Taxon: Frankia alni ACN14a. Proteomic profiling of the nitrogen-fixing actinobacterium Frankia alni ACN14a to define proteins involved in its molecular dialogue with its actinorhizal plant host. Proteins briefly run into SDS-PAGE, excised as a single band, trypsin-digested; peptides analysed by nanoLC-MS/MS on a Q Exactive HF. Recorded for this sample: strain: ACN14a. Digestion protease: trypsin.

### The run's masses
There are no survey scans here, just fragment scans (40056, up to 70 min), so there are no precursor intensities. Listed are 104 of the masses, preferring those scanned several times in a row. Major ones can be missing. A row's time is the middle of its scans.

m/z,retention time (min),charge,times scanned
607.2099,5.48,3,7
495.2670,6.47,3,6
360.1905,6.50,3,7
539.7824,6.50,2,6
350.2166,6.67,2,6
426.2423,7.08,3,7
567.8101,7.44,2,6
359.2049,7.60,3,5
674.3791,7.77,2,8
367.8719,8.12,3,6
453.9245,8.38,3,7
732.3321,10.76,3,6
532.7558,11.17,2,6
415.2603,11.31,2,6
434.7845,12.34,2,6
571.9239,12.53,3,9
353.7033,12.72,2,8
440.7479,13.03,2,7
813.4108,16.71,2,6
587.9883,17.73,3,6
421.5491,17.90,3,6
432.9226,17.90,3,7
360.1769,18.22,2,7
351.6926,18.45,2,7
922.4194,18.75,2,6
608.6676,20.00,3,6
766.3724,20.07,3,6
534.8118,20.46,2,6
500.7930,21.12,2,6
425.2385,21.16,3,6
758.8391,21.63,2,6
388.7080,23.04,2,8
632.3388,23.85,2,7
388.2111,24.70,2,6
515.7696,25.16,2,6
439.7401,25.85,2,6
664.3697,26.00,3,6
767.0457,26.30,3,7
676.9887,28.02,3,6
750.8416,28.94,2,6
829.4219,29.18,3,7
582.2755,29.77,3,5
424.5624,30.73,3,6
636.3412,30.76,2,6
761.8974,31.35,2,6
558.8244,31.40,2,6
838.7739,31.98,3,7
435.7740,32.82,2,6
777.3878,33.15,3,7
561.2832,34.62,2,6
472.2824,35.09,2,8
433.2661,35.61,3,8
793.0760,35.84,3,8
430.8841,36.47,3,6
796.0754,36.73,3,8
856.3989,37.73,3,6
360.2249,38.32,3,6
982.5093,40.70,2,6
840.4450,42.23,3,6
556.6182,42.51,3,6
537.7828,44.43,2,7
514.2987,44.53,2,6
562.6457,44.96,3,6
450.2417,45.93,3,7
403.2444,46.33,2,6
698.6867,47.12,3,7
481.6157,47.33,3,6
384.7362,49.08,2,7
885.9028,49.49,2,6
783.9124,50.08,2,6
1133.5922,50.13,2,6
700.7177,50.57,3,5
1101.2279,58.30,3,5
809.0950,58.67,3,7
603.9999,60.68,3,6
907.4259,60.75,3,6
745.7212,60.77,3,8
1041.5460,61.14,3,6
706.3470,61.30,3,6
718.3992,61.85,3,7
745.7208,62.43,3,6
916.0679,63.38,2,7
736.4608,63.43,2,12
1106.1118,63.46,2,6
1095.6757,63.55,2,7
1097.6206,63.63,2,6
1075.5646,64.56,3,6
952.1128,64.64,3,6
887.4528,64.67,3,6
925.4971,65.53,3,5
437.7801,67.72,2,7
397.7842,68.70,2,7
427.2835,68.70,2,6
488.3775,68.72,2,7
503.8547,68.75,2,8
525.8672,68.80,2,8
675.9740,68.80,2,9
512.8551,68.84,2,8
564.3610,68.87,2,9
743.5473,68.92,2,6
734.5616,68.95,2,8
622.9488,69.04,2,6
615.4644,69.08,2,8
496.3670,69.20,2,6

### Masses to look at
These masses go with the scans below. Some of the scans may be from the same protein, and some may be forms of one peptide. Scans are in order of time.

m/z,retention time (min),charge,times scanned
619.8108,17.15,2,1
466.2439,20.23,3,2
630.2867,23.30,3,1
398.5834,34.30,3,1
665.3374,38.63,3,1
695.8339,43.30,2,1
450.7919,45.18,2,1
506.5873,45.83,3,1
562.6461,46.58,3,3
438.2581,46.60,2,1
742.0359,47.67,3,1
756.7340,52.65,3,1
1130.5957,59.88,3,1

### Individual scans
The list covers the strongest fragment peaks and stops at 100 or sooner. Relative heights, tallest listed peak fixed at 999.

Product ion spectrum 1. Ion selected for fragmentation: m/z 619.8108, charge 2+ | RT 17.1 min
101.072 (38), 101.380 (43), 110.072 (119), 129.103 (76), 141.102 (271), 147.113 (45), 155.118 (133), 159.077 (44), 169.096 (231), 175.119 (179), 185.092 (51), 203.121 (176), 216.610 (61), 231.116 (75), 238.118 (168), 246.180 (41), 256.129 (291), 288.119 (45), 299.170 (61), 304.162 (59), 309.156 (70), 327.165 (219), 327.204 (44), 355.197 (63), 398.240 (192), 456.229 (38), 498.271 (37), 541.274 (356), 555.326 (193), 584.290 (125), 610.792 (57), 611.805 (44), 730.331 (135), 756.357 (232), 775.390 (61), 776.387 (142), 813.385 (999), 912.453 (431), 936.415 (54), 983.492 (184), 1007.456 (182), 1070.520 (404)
Peptide: APSAVGSQPRPGD - almost certain
From: Integral membrane efflux protein (FRAAL4746, Q0RGK0)
Identified fragments:
immonium Q	101.072
a2	141.102
int. SA	159.077
b2	169.096
int. PS	185.092
b3-H2O	238.118
b3	256.129
y3	288.119
a4	299.170
b4-H2O	309.156
b4	327.165
int. PSAV	355.197
y5	541.274
y12 2+	584.290
y7	756.357
y8	813.385
y9	912.453
y10	983.492
y11	1070.520

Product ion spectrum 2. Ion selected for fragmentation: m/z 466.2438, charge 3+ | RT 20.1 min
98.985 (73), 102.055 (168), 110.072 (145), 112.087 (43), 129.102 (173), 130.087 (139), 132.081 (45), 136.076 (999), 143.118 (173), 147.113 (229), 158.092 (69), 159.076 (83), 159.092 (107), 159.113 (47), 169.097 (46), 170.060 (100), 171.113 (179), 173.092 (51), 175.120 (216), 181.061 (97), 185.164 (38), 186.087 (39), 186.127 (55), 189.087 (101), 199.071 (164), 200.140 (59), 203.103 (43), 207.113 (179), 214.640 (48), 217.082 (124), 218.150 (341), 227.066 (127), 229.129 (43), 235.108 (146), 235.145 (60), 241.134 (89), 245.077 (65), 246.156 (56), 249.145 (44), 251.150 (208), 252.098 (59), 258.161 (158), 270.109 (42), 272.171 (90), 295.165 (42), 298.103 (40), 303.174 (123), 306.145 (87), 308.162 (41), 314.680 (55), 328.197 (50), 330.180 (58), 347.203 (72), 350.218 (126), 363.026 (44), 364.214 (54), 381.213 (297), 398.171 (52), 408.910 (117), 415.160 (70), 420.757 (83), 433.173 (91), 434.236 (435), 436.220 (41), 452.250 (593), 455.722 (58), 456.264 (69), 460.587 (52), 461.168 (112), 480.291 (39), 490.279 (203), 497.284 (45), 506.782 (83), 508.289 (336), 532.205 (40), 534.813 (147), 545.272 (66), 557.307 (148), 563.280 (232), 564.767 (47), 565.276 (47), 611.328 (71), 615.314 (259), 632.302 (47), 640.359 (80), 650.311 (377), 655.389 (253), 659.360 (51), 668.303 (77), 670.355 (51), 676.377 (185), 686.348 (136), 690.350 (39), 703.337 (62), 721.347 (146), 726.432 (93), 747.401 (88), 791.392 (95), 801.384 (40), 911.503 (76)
Peptide: LHVSAPAASESTAR - almost certain
From: Iron-dependent repressor (dtxR, Q0RS91)
Identified fragments:
immonium E	102.055
immonium H	110.072
immonium R-NH3	112.087
y1-NH3	158.092
y1	175.120
y2-NH3	229.129
y2	246.156
b2	251.150
b6 2+	303.174
y3-NH3	330.180
y3	347.203
b3	350.218
y4	434.236
y9-H2O 2+	436.220
a5	480.291
b5-H2O	490.279
b5	508.289
y5-H2O	545.272
y5	563.280
y12-NH3 2+	565.276
y6-H2O	632.302
y6	650.311
b7	676.377
y7-H2O	703.337
y7	721.347

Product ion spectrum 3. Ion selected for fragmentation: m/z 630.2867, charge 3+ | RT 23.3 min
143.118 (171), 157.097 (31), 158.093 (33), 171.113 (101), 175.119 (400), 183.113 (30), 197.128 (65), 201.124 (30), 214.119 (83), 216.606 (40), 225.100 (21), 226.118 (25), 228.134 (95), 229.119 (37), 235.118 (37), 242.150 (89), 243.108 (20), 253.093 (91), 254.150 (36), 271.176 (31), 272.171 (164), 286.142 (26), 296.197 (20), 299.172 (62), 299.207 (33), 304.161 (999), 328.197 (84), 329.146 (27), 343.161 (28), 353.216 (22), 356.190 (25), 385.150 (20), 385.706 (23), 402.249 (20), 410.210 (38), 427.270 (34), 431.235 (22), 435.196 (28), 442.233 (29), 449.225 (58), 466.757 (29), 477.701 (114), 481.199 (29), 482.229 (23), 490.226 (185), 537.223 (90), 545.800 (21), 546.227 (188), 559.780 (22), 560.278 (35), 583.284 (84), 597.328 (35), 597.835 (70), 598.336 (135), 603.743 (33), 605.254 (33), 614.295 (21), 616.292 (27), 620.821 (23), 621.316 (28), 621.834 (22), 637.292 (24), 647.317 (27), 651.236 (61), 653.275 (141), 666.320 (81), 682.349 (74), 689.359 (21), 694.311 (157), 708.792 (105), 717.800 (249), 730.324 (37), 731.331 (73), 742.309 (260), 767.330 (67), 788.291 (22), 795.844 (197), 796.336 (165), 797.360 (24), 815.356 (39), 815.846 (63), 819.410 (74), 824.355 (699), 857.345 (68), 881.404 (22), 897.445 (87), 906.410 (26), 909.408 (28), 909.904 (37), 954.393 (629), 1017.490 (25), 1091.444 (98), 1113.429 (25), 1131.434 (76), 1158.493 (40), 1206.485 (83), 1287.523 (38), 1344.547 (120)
Peptide: AGLGGVEVDHPDHDADER - almost certain
From: Polymerase/histidinol phosphatase N-terminal domain-containing protein (FRAAL6083, Q0RCW7)
Identified fragments:
int. GL-CO	143.118
int. GV	157.097
y1-NH3	158.093
int. GL	171.113
y1	175.119
int. VE-CO	201.124
int. GGV	214.119
int. DH-CO	225.100
int. GLG	228.134
int. VE	229.119
int. HP	235.118
b3	242.150
int. DH	253.093
a4	271.176
int. GVE	286.142
b4	299.172
y2	304.161
a5	328.197
int. GGVE	343.161
b5	356.190
y8 2+	477.701
y4	490.226
y9-H2O 2+	537.223
y9 2+	546.227
y10 2+	603.743
y5	605.254
int. PDHDAD	651.236
y11 2+	653.275
y12-H2O 2+	708.792
y12 2+	717.800
y6	742.309
y13 2+	767.330
y14 2+	795.844
y15-H2O 2+	815.356
y15-NH3 2+	815.846
y15 2+	824.355
y7	857.345
y17 2+	909.408
y17 2+ isotope	909.904
y8	954.393
y9	1091.444
y10	1206.485
y11-H2O	1287.523

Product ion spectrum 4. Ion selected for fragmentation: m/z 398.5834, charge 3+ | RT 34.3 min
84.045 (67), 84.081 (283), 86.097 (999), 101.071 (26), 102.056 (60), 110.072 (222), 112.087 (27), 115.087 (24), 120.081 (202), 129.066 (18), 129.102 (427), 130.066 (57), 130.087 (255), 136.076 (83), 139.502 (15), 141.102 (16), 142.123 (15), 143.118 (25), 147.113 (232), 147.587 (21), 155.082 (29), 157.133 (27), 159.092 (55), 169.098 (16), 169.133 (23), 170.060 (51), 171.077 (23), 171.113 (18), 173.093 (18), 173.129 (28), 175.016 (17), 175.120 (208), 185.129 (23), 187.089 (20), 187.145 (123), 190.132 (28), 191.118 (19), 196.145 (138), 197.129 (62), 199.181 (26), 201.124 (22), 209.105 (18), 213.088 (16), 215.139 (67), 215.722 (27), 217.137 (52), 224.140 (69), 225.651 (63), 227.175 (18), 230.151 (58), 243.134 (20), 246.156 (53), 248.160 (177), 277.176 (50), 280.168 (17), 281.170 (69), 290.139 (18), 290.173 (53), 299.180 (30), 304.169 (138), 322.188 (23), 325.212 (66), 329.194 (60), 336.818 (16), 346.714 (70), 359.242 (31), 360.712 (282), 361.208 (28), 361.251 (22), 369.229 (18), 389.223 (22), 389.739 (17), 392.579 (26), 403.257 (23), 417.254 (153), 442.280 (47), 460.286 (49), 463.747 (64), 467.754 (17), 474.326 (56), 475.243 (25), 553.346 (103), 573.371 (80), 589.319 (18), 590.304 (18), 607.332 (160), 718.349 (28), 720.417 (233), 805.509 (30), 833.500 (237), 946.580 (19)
Peptide: HRLAELLLTK - almost certain
From: Iron-dependent repressor (dtxR, Q0RS91)
Identified fragments:
immonium E-H2O	84.045
immonium K-NH3	84.081
immonium L/I	86.097
immonium E	102.056
immonium H	110.072
immonium R-NH3	112.087
y1-H2O	129.102
y1-NH3	130.087
y1	147.113
b2 2+	147.587
int. LA-CO	157.133
int. LA	185.129
int. LT-CO	187.145
int. LT-H2O	197.129
int. LL-CO	199.181
int. LT	215.139
int. LL	227.175
y2-H2O	230.151
int. EL	243.134
y2	248.160
b5 2+	304.169
b6 2+	360.712
precursor-H2O 3+	392.579
b7 2+	417.254
y8-NH3 2+	442.280
y4	474.326
b5-H2O	589.319
b5-NH3	590.304
b5	607.332
b6	720.417
a7	805.509
b7	833.500
b8	946.580

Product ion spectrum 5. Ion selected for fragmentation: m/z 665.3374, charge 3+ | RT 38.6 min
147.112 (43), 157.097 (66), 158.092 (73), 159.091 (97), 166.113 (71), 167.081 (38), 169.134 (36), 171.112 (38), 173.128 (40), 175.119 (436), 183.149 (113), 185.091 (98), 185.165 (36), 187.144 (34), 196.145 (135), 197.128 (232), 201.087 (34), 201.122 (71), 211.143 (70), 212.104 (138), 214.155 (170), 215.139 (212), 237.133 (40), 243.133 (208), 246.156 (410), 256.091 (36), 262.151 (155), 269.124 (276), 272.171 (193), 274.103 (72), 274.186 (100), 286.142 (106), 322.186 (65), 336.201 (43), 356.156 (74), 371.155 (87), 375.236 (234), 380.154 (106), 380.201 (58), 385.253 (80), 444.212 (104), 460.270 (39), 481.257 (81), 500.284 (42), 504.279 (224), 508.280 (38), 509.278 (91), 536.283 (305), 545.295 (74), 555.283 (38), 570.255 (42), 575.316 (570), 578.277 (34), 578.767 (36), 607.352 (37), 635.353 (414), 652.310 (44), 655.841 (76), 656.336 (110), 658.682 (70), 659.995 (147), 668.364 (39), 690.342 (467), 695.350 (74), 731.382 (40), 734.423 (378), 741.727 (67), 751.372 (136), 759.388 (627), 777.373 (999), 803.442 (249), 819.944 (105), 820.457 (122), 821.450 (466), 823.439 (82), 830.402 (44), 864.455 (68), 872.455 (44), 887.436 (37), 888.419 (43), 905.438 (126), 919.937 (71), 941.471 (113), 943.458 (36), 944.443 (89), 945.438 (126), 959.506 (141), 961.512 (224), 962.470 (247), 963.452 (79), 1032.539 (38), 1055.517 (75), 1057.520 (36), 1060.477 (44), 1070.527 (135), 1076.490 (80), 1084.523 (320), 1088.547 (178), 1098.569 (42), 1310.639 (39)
Peptide: GDLIHVVSPNGQSDAEISR - almost certain
From: Iron-dependent repressor (dtxR, Q0RS91)
Identified fragments:
int. SP-CO	157.097
y1-NH3	158.092
int. SP-H2O	167.081
int. IS-CO	173.128
y1	175.119
int. SP	185.091
int. AE	201.087
int. IS	201.122
int. PN	212.104
int. EI-CO	215.139
int. HV	237.133
int. EI	243.133
int. SDA-H2O	256.091
y2	262.151
int. PNG	269.124
int. SDA	274.103
b3	286.142
int. HVV	336.201
int. SPNG	356.156
y3	375.236
y8-H2O 2+	444.212
y4	504.279
b5	536.283
b11 2+	545.295
y5	575.316
y11-H2O 2+	578.277
y11-NH3 2+	578.767
b6	635.353
y6	690.342
b7	734.423
y7	777.373
b8-H2O	803.442
b8	821.450
y8-H2O	887.436
y8-NH3	888.419
y8	905.438
y9-H2O	944.443
y9-NH3	945.438
y9	962.470
b10	1032.539
y10	1076.490

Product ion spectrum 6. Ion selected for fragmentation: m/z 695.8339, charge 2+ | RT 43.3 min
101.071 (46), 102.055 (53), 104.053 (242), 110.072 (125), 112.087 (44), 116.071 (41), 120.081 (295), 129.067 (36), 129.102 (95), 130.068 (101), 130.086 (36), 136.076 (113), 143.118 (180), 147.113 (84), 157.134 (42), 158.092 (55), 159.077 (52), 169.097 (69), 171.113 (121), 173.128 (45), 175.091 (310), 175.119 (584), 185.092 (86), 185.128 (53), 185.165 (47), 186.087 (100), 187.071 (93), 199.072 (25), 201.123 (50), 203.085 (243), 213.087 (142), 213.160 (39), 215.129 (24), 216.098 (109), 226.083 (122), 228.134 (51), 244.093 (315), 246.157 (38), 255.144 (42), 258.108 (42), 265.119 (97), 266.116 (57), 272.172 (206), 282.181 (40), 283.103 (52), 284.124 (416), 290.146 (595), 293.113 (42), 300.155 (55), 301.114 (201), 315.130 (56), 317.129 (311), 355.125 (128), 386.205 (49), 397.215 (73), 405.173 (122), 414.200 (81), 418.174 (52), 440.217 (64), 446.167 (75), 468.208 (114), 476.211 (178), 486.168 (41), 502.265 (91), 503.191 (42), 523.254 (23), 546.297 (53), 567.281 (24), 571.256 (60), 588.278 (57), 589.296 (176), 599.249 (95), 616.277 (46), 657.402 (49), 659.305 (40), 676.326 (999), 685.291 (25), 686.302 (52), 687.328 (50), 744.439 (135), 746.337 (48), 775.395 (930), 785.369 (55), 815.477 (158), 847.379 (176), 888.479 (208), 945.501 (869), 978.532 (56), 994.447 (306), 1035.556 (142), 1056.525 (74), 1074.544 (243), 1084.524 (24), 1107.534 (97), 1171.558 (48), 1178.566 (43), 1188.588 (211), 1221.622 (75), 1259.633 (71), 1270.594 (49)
Peptide: MANEGLVSLADDR - almost certain
From: Iron-dependent repressor (dtxR, Q0RS91)
Identified fragments:
immonium E	102.055
immonium M	104.053
immonium R-NH3	112.087
int. GL-CO	143.118
int. LA-CO	157.134
y1-NH3	158.092
int. EG-CO	159.077
int. GL	171.113
int. SL-CO	173.128
a2	175.091
y1	175.119
int. LA	185.128
int. LV-CO	185.165
int. AN	186.087
int. EG	187.071
int. SL	201.123
b2	203.085
int. LV	213.160
int. NE-CO	216.098
int. NE-H2O	226.083
int. NE	244.093
int. NEG-H2O	283.103
y2	290.146
int. EGL	300.155
int. NEG	301.114
int. ANE	315.130
b3	317.129
y3	405.173
int. NEGL	414.200
a4	418.174
b4	446.167
y4	476.211
b5-NH3	486.168
b5	503.191
a6	588.278
y5	589.296
b6-NH3	599.249
b6	616.277
y6-NH3	659.305
y6	676.326
precursor-NH3 2+	687.328
y7	775.395
y8	888.479
y9	945.501
y10-H2O	1056.525
y10	1074.544
y11-NH3	1171.558
y11	1188.588
y12	1259.633

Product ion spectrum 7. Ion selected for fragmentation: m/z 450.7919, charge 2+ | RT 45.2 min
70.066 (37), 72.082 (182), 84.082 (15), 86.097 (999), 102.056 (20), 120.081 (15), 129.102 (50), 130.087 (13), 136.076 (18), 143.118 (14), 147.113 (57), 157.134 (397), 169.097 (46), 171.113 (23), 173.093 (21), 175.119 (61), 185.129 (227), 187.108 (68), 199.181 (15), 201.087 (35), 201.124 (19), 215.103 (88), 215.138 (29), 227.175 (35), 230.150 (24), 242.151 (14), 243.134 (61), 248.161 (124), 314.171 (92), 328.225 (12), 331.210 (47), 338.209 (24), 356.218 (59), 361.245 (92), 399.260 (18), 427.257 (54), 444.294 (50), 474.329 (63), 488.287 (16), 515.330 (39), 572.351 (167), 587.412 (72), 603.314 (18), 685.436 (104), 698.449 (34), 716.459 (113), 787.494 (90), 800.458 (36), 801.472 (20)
Against scan 4, this peptide measures about 293.16 Da lighter. The peaks in common include that scan's y1, y2 and y4. Moved by the same mass: scan 4's b5 to 314.171 (b3 here), b6 to 427.257 (b4 here).
Peptide: LAELLLTK - almost certain
From: Iron-dependent repressor (dtxR, Q0RS91)
Identified fragments:
immonium K-NH3	84.082
immonium L/I	86.097
immonium E	102.056
y1-H2O	129.102
y1-NH3	130.087
y1	147.113
a2	157.134
int. AE-CO	173.093
b2	185.129
int. LL-CO	199.181
int. AE	201.087
int. LT	215.138
int. LL	227.175
y2-H2O	230.150
int. EL	243.134
y2	248.161
b3	314.171
int. LLT	328.225
int. ELL-H2O	338.209
int. ELL	356.218
y3	361.245
a4	399.260
b4	427.257
y4	474.329
y5	587.412
y6-H2O	698.449
y6	716.459
y7	787.494
Apparently also in the isolation window: VDLGALGVR, charge 2, m/z 450.27; its peaks: y1 175.119, b2 215.103, y3 331.210, y4 444.294, y5 515.330, y6 572.351, y7 685.436, y8 800.458

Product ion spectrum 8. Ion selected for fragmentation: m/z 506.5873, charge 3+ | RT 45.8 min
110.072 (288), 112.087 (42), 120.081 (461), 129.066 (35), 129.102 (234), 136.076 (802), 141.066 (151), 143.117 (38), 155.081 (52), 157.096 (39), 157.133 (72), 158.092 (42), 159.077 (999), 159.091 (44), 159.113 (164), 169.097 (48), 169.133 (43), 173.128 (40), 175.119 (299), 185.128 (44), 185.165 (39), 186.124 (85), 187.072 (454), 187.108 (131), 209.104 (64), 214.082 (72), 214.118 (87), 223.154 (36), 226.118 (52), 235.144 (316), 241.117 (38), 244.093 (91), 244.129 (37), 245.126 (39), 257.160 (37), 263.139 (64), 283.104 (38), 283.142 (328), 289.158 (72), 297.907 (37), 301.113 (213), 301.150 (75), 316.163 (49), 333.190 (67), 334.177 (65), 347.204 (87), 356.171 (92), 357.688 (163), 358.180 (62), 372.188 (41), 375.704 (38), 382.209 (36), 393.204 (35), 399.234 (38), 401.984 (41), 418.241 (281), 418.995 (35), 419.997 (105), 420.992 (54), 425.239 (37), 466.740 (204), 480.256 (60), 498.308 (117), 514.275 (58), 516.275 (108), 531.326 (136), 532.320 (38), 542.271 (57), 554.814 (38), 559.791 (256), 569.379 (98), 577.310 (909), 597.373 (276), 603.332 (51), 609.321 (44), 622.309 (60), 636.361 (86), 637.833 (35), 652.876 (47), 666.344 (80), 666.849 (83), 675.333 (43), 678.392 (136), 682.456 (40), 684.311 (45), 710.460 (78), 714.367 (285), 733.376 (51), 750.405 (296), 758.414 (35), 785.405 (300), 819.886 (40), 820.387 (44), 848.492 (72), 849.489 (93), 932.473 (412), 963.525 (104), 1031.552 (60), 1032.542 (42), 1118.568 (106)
Peptide: DAGGVSVFAHPFASR - almost certain
From: Polymerase/histidinol phosphatase N-terminal domain-containing protein (FRAAL6083, Q0RCW7)
Identified fragments:
immonium H	110.072
immonium R-NH3	112.087
immonium F	120.081
int. AG	129.066
int. GV-CO	129.102
int. GV	157.096
y1-NH3	158.092
a2	159.077
int. VS-CO	159.113
int. VS-H2O	169.097
y1	175.119
b2	187.072
int. VS	187.108
int. AH	209.104
int. GGV	214.118
int. GVS-H2O	226.118
b3	244.093
int. GVS	244.129
y2-NH3	245.126
b4-H2O	283.104
y5 2+	289.158
b4	301.113
int. GGVS	301.150
y3-NH3	316.163
y3	333.190
int. SVF	334.177
int. FAH	356.171
y6 2+	357.688
y7 2+	393.204
y8 2+	466.740
y4	480.256
y9 2+	516.275
y10 2+	559.791
y5	577.310
y11 2+	609.321
y12 2+	637.833
y13 2+	666.344
y13 2+ isotope	666.849
y6	714.367
y7	785.405
y8	932.473
y9	1031.552
y10	1118.568

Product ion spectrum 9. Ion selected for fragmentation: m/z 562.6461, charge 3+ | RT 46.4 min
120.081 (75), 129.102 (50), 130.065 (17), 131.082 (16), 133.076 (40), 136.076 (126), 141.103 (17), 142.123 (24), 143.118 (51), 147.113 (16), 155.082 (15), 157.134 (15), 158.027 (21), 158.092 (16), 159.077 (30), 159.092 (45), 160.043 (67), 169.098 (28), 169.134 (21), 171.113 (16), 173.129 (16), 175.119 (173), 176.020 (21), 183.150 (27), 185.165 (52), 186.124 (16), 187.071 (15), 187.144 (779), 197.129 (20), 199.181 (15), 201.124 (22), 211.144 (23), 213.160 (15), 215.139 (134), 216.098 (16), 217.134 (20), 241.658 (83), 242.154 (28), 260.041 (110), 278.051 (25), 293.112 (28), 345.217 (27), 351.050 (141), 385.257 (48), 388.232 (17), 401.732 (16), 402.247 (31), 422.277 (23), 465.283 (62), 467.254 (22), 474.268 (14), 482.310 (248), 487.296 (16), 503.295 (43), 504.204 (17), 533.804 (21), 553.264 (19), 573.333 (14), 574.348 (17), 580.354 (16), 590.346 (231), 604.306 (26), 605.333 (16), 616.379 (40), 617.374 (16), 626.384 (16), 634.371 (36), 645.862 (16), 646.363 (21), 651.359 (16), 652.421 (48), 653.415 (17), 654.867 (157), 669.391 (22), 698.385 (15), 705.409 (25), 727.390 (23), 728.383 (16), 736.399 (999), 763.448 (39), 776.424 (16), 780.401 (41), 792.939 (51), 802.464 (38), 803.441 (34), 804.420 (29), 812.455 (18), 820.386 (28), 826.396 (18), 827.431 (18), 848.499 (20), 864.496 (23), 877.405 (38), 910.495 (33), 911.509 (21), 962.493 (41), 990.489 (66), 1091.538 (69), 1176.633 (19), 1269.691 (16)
Peptide: TLYELREEGIPPLR - almost certain
From: Iron-dependent repressor (dtxR, Q0RS91)
Identified fragments:
immonium Y	136.076
int. GI-CO	143.118
y1-NH3	158.092
int. EG-CO	159.077
int. GI	171.113
y1	175.119
int. IP-CO	183.150
int. EG	187.071
a2	187.144
b2-H2O	197.129
int. IP	211.144
b2	215.139
y4 2+	241.658
int. YE	293.112
y3	385.257
y4-NH3	465.283
y4	482.310
y9 2+	533.804
y10 2+	590.346
y11-H2O 2+	645.862
y11-H2O 2+ isotope	646.363
y6	652.421
y11 2+	654.867
y12-H2O 2+	727.390
y12 2+	736.399
y7-H2O	763.448
b6	776.424
y13 2+	792.939
y8	910.495
b9	1091.538

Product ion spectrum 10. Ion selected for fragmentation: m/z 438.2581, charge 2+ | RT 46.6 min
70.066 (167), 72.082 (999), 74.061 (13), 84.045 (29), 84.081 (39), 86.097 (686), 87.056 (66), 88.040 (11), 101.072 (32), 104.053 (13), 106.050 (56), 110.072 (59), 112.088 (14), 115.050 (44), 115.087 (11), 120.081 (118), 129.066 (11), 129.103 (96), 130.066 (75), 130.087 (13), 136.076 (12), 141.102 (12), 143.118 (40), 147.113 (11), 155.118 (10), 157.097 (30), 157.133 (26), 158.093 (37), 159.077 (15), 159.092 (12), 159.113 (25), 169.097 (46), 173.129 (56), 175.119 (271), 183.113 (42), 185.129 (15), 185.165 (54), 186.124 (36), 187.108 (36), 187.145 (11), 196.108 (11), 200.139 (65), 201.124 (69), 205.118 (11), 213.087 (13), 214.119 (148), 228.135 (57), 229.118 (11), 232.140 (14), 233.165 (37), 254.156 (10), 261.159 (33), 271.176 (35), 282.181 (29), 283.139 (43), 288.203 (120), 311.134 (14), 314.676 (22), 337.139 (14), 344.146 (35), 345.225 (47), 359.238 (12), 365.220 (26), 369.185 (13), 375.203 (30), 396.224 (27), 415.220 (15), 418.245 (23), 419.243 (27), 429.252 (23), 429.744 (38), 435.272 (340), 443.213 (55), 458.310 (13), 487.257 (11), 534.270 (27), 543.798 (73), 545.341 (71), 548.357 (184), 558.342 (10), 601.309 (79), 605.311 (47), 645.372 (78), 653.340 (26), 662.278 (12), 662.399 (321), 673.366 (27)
Peptide: GGVNLFLR - almost certain
From: Transcriptional regulator (FRAAL1899, Q0RPI2)
Identified fragments:
immonium V	72.082
immonium L/I	86.097
a2	87.056
immonium R-NH3	112.088
b2	115.050
immonium F	120.081
int. GV-CO	129.103
int. GV	157.097
y1-NH3	158.093
y1	175.119
a3	186.124
b3-H2O	196.108
int. NL-CO	200.139
b3	214.119
int. NL	228.135
int. LF-CO	233.165
int. LF	261.159
y2-NH3	271.176
y2	288.203
b4-NH3	311.134
int. NLF	375.203
y3-NH3	418.245
precursor-H2O 2+	429.252
precursor-NH3 2+	429.744
y3	435.272
y4	548.357
y5-NH3	645.372
y5	662.399

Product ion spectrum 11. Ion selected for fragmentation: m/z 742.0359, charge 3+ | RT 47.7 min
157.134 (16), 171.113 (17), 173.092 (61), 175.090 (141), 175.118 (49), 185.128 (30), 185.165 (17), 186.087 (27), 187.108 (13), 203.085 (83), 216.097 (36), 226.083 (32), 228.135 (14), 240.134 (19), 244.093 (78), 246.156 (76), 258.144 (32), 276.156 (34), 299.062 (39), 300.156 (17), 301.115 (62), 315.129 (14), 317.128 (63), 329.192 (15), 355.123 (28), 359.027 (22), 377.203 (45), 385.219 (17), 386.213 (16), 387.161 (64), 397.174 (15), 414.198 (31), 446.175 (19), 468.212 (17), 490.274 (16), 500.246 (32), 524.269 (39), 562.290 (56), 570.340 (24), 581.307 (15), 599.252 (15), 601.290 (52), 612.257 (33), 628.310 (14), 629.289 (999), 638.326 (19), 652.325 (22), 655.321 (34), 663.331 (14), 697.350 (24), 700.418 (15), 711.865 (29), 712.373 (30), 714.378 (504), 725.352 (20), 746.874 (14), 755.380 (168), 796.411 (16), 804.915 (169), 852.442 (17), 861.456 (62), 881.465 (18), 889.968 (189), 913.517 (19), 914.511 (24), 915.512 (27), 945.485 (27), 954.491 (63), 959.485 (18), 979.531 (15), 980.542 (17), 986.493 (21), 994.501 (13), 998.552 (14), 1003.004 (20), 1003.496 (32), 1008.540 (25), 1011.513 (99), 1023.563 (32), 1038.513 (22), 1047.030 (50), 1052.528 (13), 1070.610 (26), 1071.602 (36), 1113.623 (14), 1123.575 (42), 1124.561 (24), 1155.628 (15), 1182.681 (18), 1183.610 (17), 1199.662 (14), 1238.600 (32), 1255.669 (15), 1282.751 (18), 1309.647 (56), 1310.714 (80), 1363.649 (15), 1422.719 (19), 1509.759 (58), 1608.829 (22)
Against scan 6, this peptide measures about 833.43 Da heavier. The peaks in common include scan 6's b2, b3 and b4. Moved by the same mass: that scan's y1 to 1008.540 (y8 here), y2 to 1123.575 (y9 here), y3 to 1238.600 (y10 here), y4 to 1309.647 (y11 here), y5 to 1422.719 (y12 here).
Peptide: MANEGLVSLADDRTVQFTEK - almost certain
From: Iron-dependent repressor (dtxR, Q0RS91)
Identified fragments:
a2	175.090
b2	203.085
y2-H2O	258.144
y2	276.156
int. EGL	300.156
int. NEG	301.115
int. ANE	315.129
b3	317.128
y3	377.203
int. DDR	387.161
int. NEGL	414.198
b4	446.175
y4	524.269
y9 2+	562.290
b6-NH3	599.252
y5	652.325
y11 2+	655.321
y12 2+	711.865
y12 2+ isotope	712.373
y13-NH3 2+	746.874
y13 2+	755.380
y14-NH3 2+	796.411
y14 2+	804.915
y7	852.442
y15 2+	861.456
y16-NH3 2+	881.465
y16 2+	889.968
y17-H2O 2+	945.485
y17 2+	954.491
b10	986.493
y18-NH3 2+	1003.004
y8	1008.540
y18 2+	1011.513
y19-NH3 2+	1038.513
y19 2+	1047.030
y9	1123.575
y10	1238.600
y11	1309.647
y12	1422.719
y13	1509.759
y14	1608.829

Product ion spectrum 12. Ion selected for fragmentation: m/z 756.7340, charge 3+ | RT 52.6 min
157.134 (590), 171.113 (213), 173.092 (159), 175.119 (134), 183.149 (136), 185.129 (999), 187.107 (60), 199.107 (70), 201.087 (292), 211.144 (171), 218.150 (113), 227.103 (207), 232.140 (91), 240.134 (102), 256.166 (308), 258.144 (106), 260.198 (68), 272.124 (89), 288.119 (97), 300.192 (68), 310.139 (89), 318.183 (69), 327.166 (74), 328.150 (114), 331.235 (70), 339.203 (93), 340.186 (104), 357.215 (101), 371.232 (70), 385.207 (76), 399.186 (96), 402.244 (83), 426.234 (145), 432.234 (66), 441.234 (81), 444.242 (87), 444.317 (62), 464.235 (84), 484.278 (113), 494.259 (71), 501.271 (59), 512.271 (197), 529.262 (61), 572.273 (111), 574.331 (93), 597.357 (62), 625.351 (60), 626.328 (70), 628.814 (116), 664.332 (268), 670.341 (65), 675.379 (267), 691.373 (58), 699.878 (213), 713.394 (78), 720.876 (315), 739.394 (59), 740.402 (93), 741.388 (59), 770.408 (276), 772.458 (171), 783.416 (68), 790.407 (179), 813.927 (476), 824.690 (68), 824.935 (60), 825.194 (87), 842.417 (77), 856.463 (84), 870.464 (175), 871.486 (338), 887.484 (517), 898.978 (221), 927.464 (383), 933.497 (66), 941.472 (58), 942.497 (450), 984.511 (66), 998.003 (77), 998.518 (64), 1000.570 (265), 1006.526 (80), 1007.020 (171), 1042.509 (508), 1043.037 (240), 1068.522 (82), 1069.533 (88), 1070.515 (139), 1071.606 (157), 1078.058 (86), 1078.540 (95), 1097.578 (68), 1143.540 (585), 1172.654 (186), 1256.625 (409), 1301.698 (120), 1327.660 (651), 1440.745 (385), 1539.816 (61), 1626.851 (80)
Peptide: LAAESGLSVIALTDHDTTAGLGR - almost certain
From: Polymerase/histidinol phosphatase N-terminal domain-containing protein (FRAAL6083, Q0RCW7)
Identified fragments:
a2	157.134
int. GL	171.113
int. TA	173.092
y1	175.119
b2	185.129
int. SV	187.107
int. AE	201.087
y2	232.140
int. SGL-H2O	240.134
b3	256.166
int. SGL	258.144
int. AAE	272.124
int. AES	288.119
int. LSV	300.192
a4	357.215
int. SVIA	371.232
b4	385.207
y4	402.244
y9 2+	464.235
a6	501.271
b6	529.262
y11 2+	572.273
y6	574.331
y12 2+	628.814
y13 2+	664.332
y7	675.379
y14 2+	720.876
y15 2+	770.408
y8	790.407
y16 2+	813.927
y17 2+	870.464
y18 2+	898.978
y9	927.464
y19-H2O 2+	933.497
y19 2+	942.497
y20-H2O 2+	998.003
y20 2+	1007.020
y22-NH3 2+	1069.533
y22 2+	1078.058
y11	1143.540
y12	1256.625
y13	1327.660
y14	1440.745
y15	1539.816
y16	1626.851
Apparently also in the isolation window: LPETALDGAAELLAK, charge 2, m/z 756.42; its peaks: b2 211.144, y2 218.150, y3 331.235, b3 340.186, b4 441.234, y4 444.317, b5 512.271, b6 625.351, y8 772.458, y9 887.484, y10 1000.570, b11 1068.522, y11 1071.606, y12 1172.654, y13 1301.698

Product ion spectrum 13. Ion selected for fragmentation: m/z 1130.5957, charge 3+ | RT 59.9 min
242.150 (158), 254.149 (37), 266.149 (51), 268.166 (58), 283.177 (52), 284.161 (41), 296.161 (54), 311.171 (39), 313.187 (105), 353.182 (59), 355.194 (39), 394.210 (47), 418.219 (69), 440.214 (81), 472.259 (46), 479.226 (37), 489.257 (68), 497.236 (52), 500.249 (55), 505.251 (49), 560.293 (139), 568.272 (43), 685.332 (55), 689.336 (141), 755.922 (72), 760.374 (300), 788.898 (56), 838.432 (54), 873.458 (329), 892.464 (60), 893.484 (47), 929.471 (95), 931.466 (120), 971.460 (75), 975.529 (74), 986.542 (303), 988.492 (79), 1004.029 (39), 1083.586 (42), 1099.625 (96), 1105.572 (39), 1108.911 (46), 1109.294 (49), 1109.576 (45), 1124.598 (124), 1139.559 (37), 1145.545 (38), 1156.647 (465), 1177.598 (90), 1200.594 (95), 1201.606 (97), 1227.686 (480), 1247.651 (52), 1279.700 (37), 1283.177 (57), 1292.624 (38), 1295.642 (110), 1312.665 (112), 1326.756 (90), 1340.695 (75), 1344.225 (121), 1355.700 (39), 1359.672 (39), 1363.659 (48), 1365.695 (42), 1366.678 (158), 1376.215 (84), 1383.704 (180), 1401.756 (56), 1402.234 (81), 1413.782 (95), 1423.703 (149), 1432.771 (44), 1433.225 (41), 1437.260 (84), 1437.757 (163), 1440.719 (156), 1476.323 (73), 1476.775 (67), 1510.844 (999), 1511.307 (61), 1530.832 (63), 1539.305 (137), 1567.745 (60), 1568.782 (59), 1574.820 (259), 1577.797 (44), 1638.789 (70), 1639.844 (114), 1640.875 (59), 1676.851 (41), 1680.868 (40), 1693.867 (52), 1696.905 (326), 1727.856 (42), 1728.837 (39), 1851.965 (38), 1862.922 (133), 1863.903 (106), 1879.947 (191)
Peptide: QLAGFADERPAGVAGPGVGEPSVAGLLLAEAAGWR - almost certain
From: NADH-quinone oxidoreductase chain E (NADH dehydrogenase I, chain E) (NDH-1, chain E) (nuoE, Q0RRW4)
Identified fragments:
b2	242.150
int. PGV	254.149
int. PSV-H2O	266.149
int. PSV	284.161
b3-NH3	296.161
int. GPGV	311.171
b3	313.187
b4-NH3	353.182
y3	418.219
int. PGVGE	440.214
y4	489.257
b5-NH3	500.249
y5	560.293
b7-H2O	685.332
y6	689.336
y15 2+	755.922
y7	760.374
b17-H2O 2+	788.898
b18-H2O 2+	838.432
y8	873.458
b20-H2O 2+	931.466
b9-NH3	971.460
y20 2+	975.529
y9	986.542
b9	988.492
y21 2+	1004.029
y10	1099.625
precursor-H2O 3+	1124.598
b11-NH3	1139.559
y11	1156.647
y12	1227.686
y27 2+	1279.700
b13-NH3	1295.642
b13	1312.665
y13	1326.756
y28 2+	1344.225
a14	1355.700
b14-H2O	1365.695
b14-NH3	1366.678
b14	1383.704
y14	1413.782
b15-NH3	1423.703
y30 2+	1437.260
y30 2+ isotope	1437.757
b15	1440.719
y15	1510.844
y32 2+	1539.305
y33 2+	1574.820
b18-NH3	1676.851
b18	1693.867
y17	1696.905
b20-NH3	1862.922
b20	1879.947

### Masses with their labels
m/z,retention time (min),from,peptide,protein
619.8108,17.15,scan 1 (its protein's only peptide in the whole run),APSAVGSQPRPGD,Integral membrane efflux protein (Q0RGK0) (rests on one peptide)
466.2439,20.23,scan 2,LHVSAPAASESTAR,dtxR
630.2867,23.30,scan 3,AGLGGVEVDHPDHDADER,Polymerase/histidinol phosphatase N-terminal domain-containing protein (Q0RCW7)
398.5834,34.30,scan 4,HRLAELLLTK,dtxR
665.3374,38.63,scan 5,GDLIHVVSPNGQSDAEISR,dtxR
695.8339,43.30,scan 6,MANEGLVSLADDR,dtxR
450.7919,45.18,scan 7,LAELLLTK,dtxR
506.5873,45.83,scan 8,DAGGVSVFAHPFASR,Polymerase/histidinol phosphatase N-terminal domain-containing protein (Q0RCW7)
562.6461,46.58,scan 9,TLYELREEGIPPLR,dtxR
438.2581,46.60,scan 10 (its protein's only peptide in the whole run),GGVNLFLR,Transcriptional regulator (Q0RPI2) (rests on one peptide)
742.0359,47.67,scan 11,MANEGLVSLADDRTVQFTEK,dtxR
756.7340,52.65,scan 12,LAAESGLSVIALTDHDTTAGLGR,Polymerase/histidinol phosphatase N-terminal domain-containing protein (Q0RCW7)
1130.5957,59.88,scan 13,QLAGFADERPAGVAGPGVGEPSVAGLLLAEAAGWR,nuoE

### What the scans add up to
- Scans 2, 4, 5, 6, 7, 9 and 11: 7 peptides of Iron-dependent repressor (dtxR, Q0RS91). These scans cover residues 14-27, 34-67, 79-88 and 201-219 of its 229 residues.
- Scans 3, 8 and 12: 3 peptides of Polymerase/histidinol phosphatase N-terminal domain-containing protein (FRAAL6083, Q0RCW7). These scans cover residues 36-58, 195-209 and 225-242 of its 300 residues.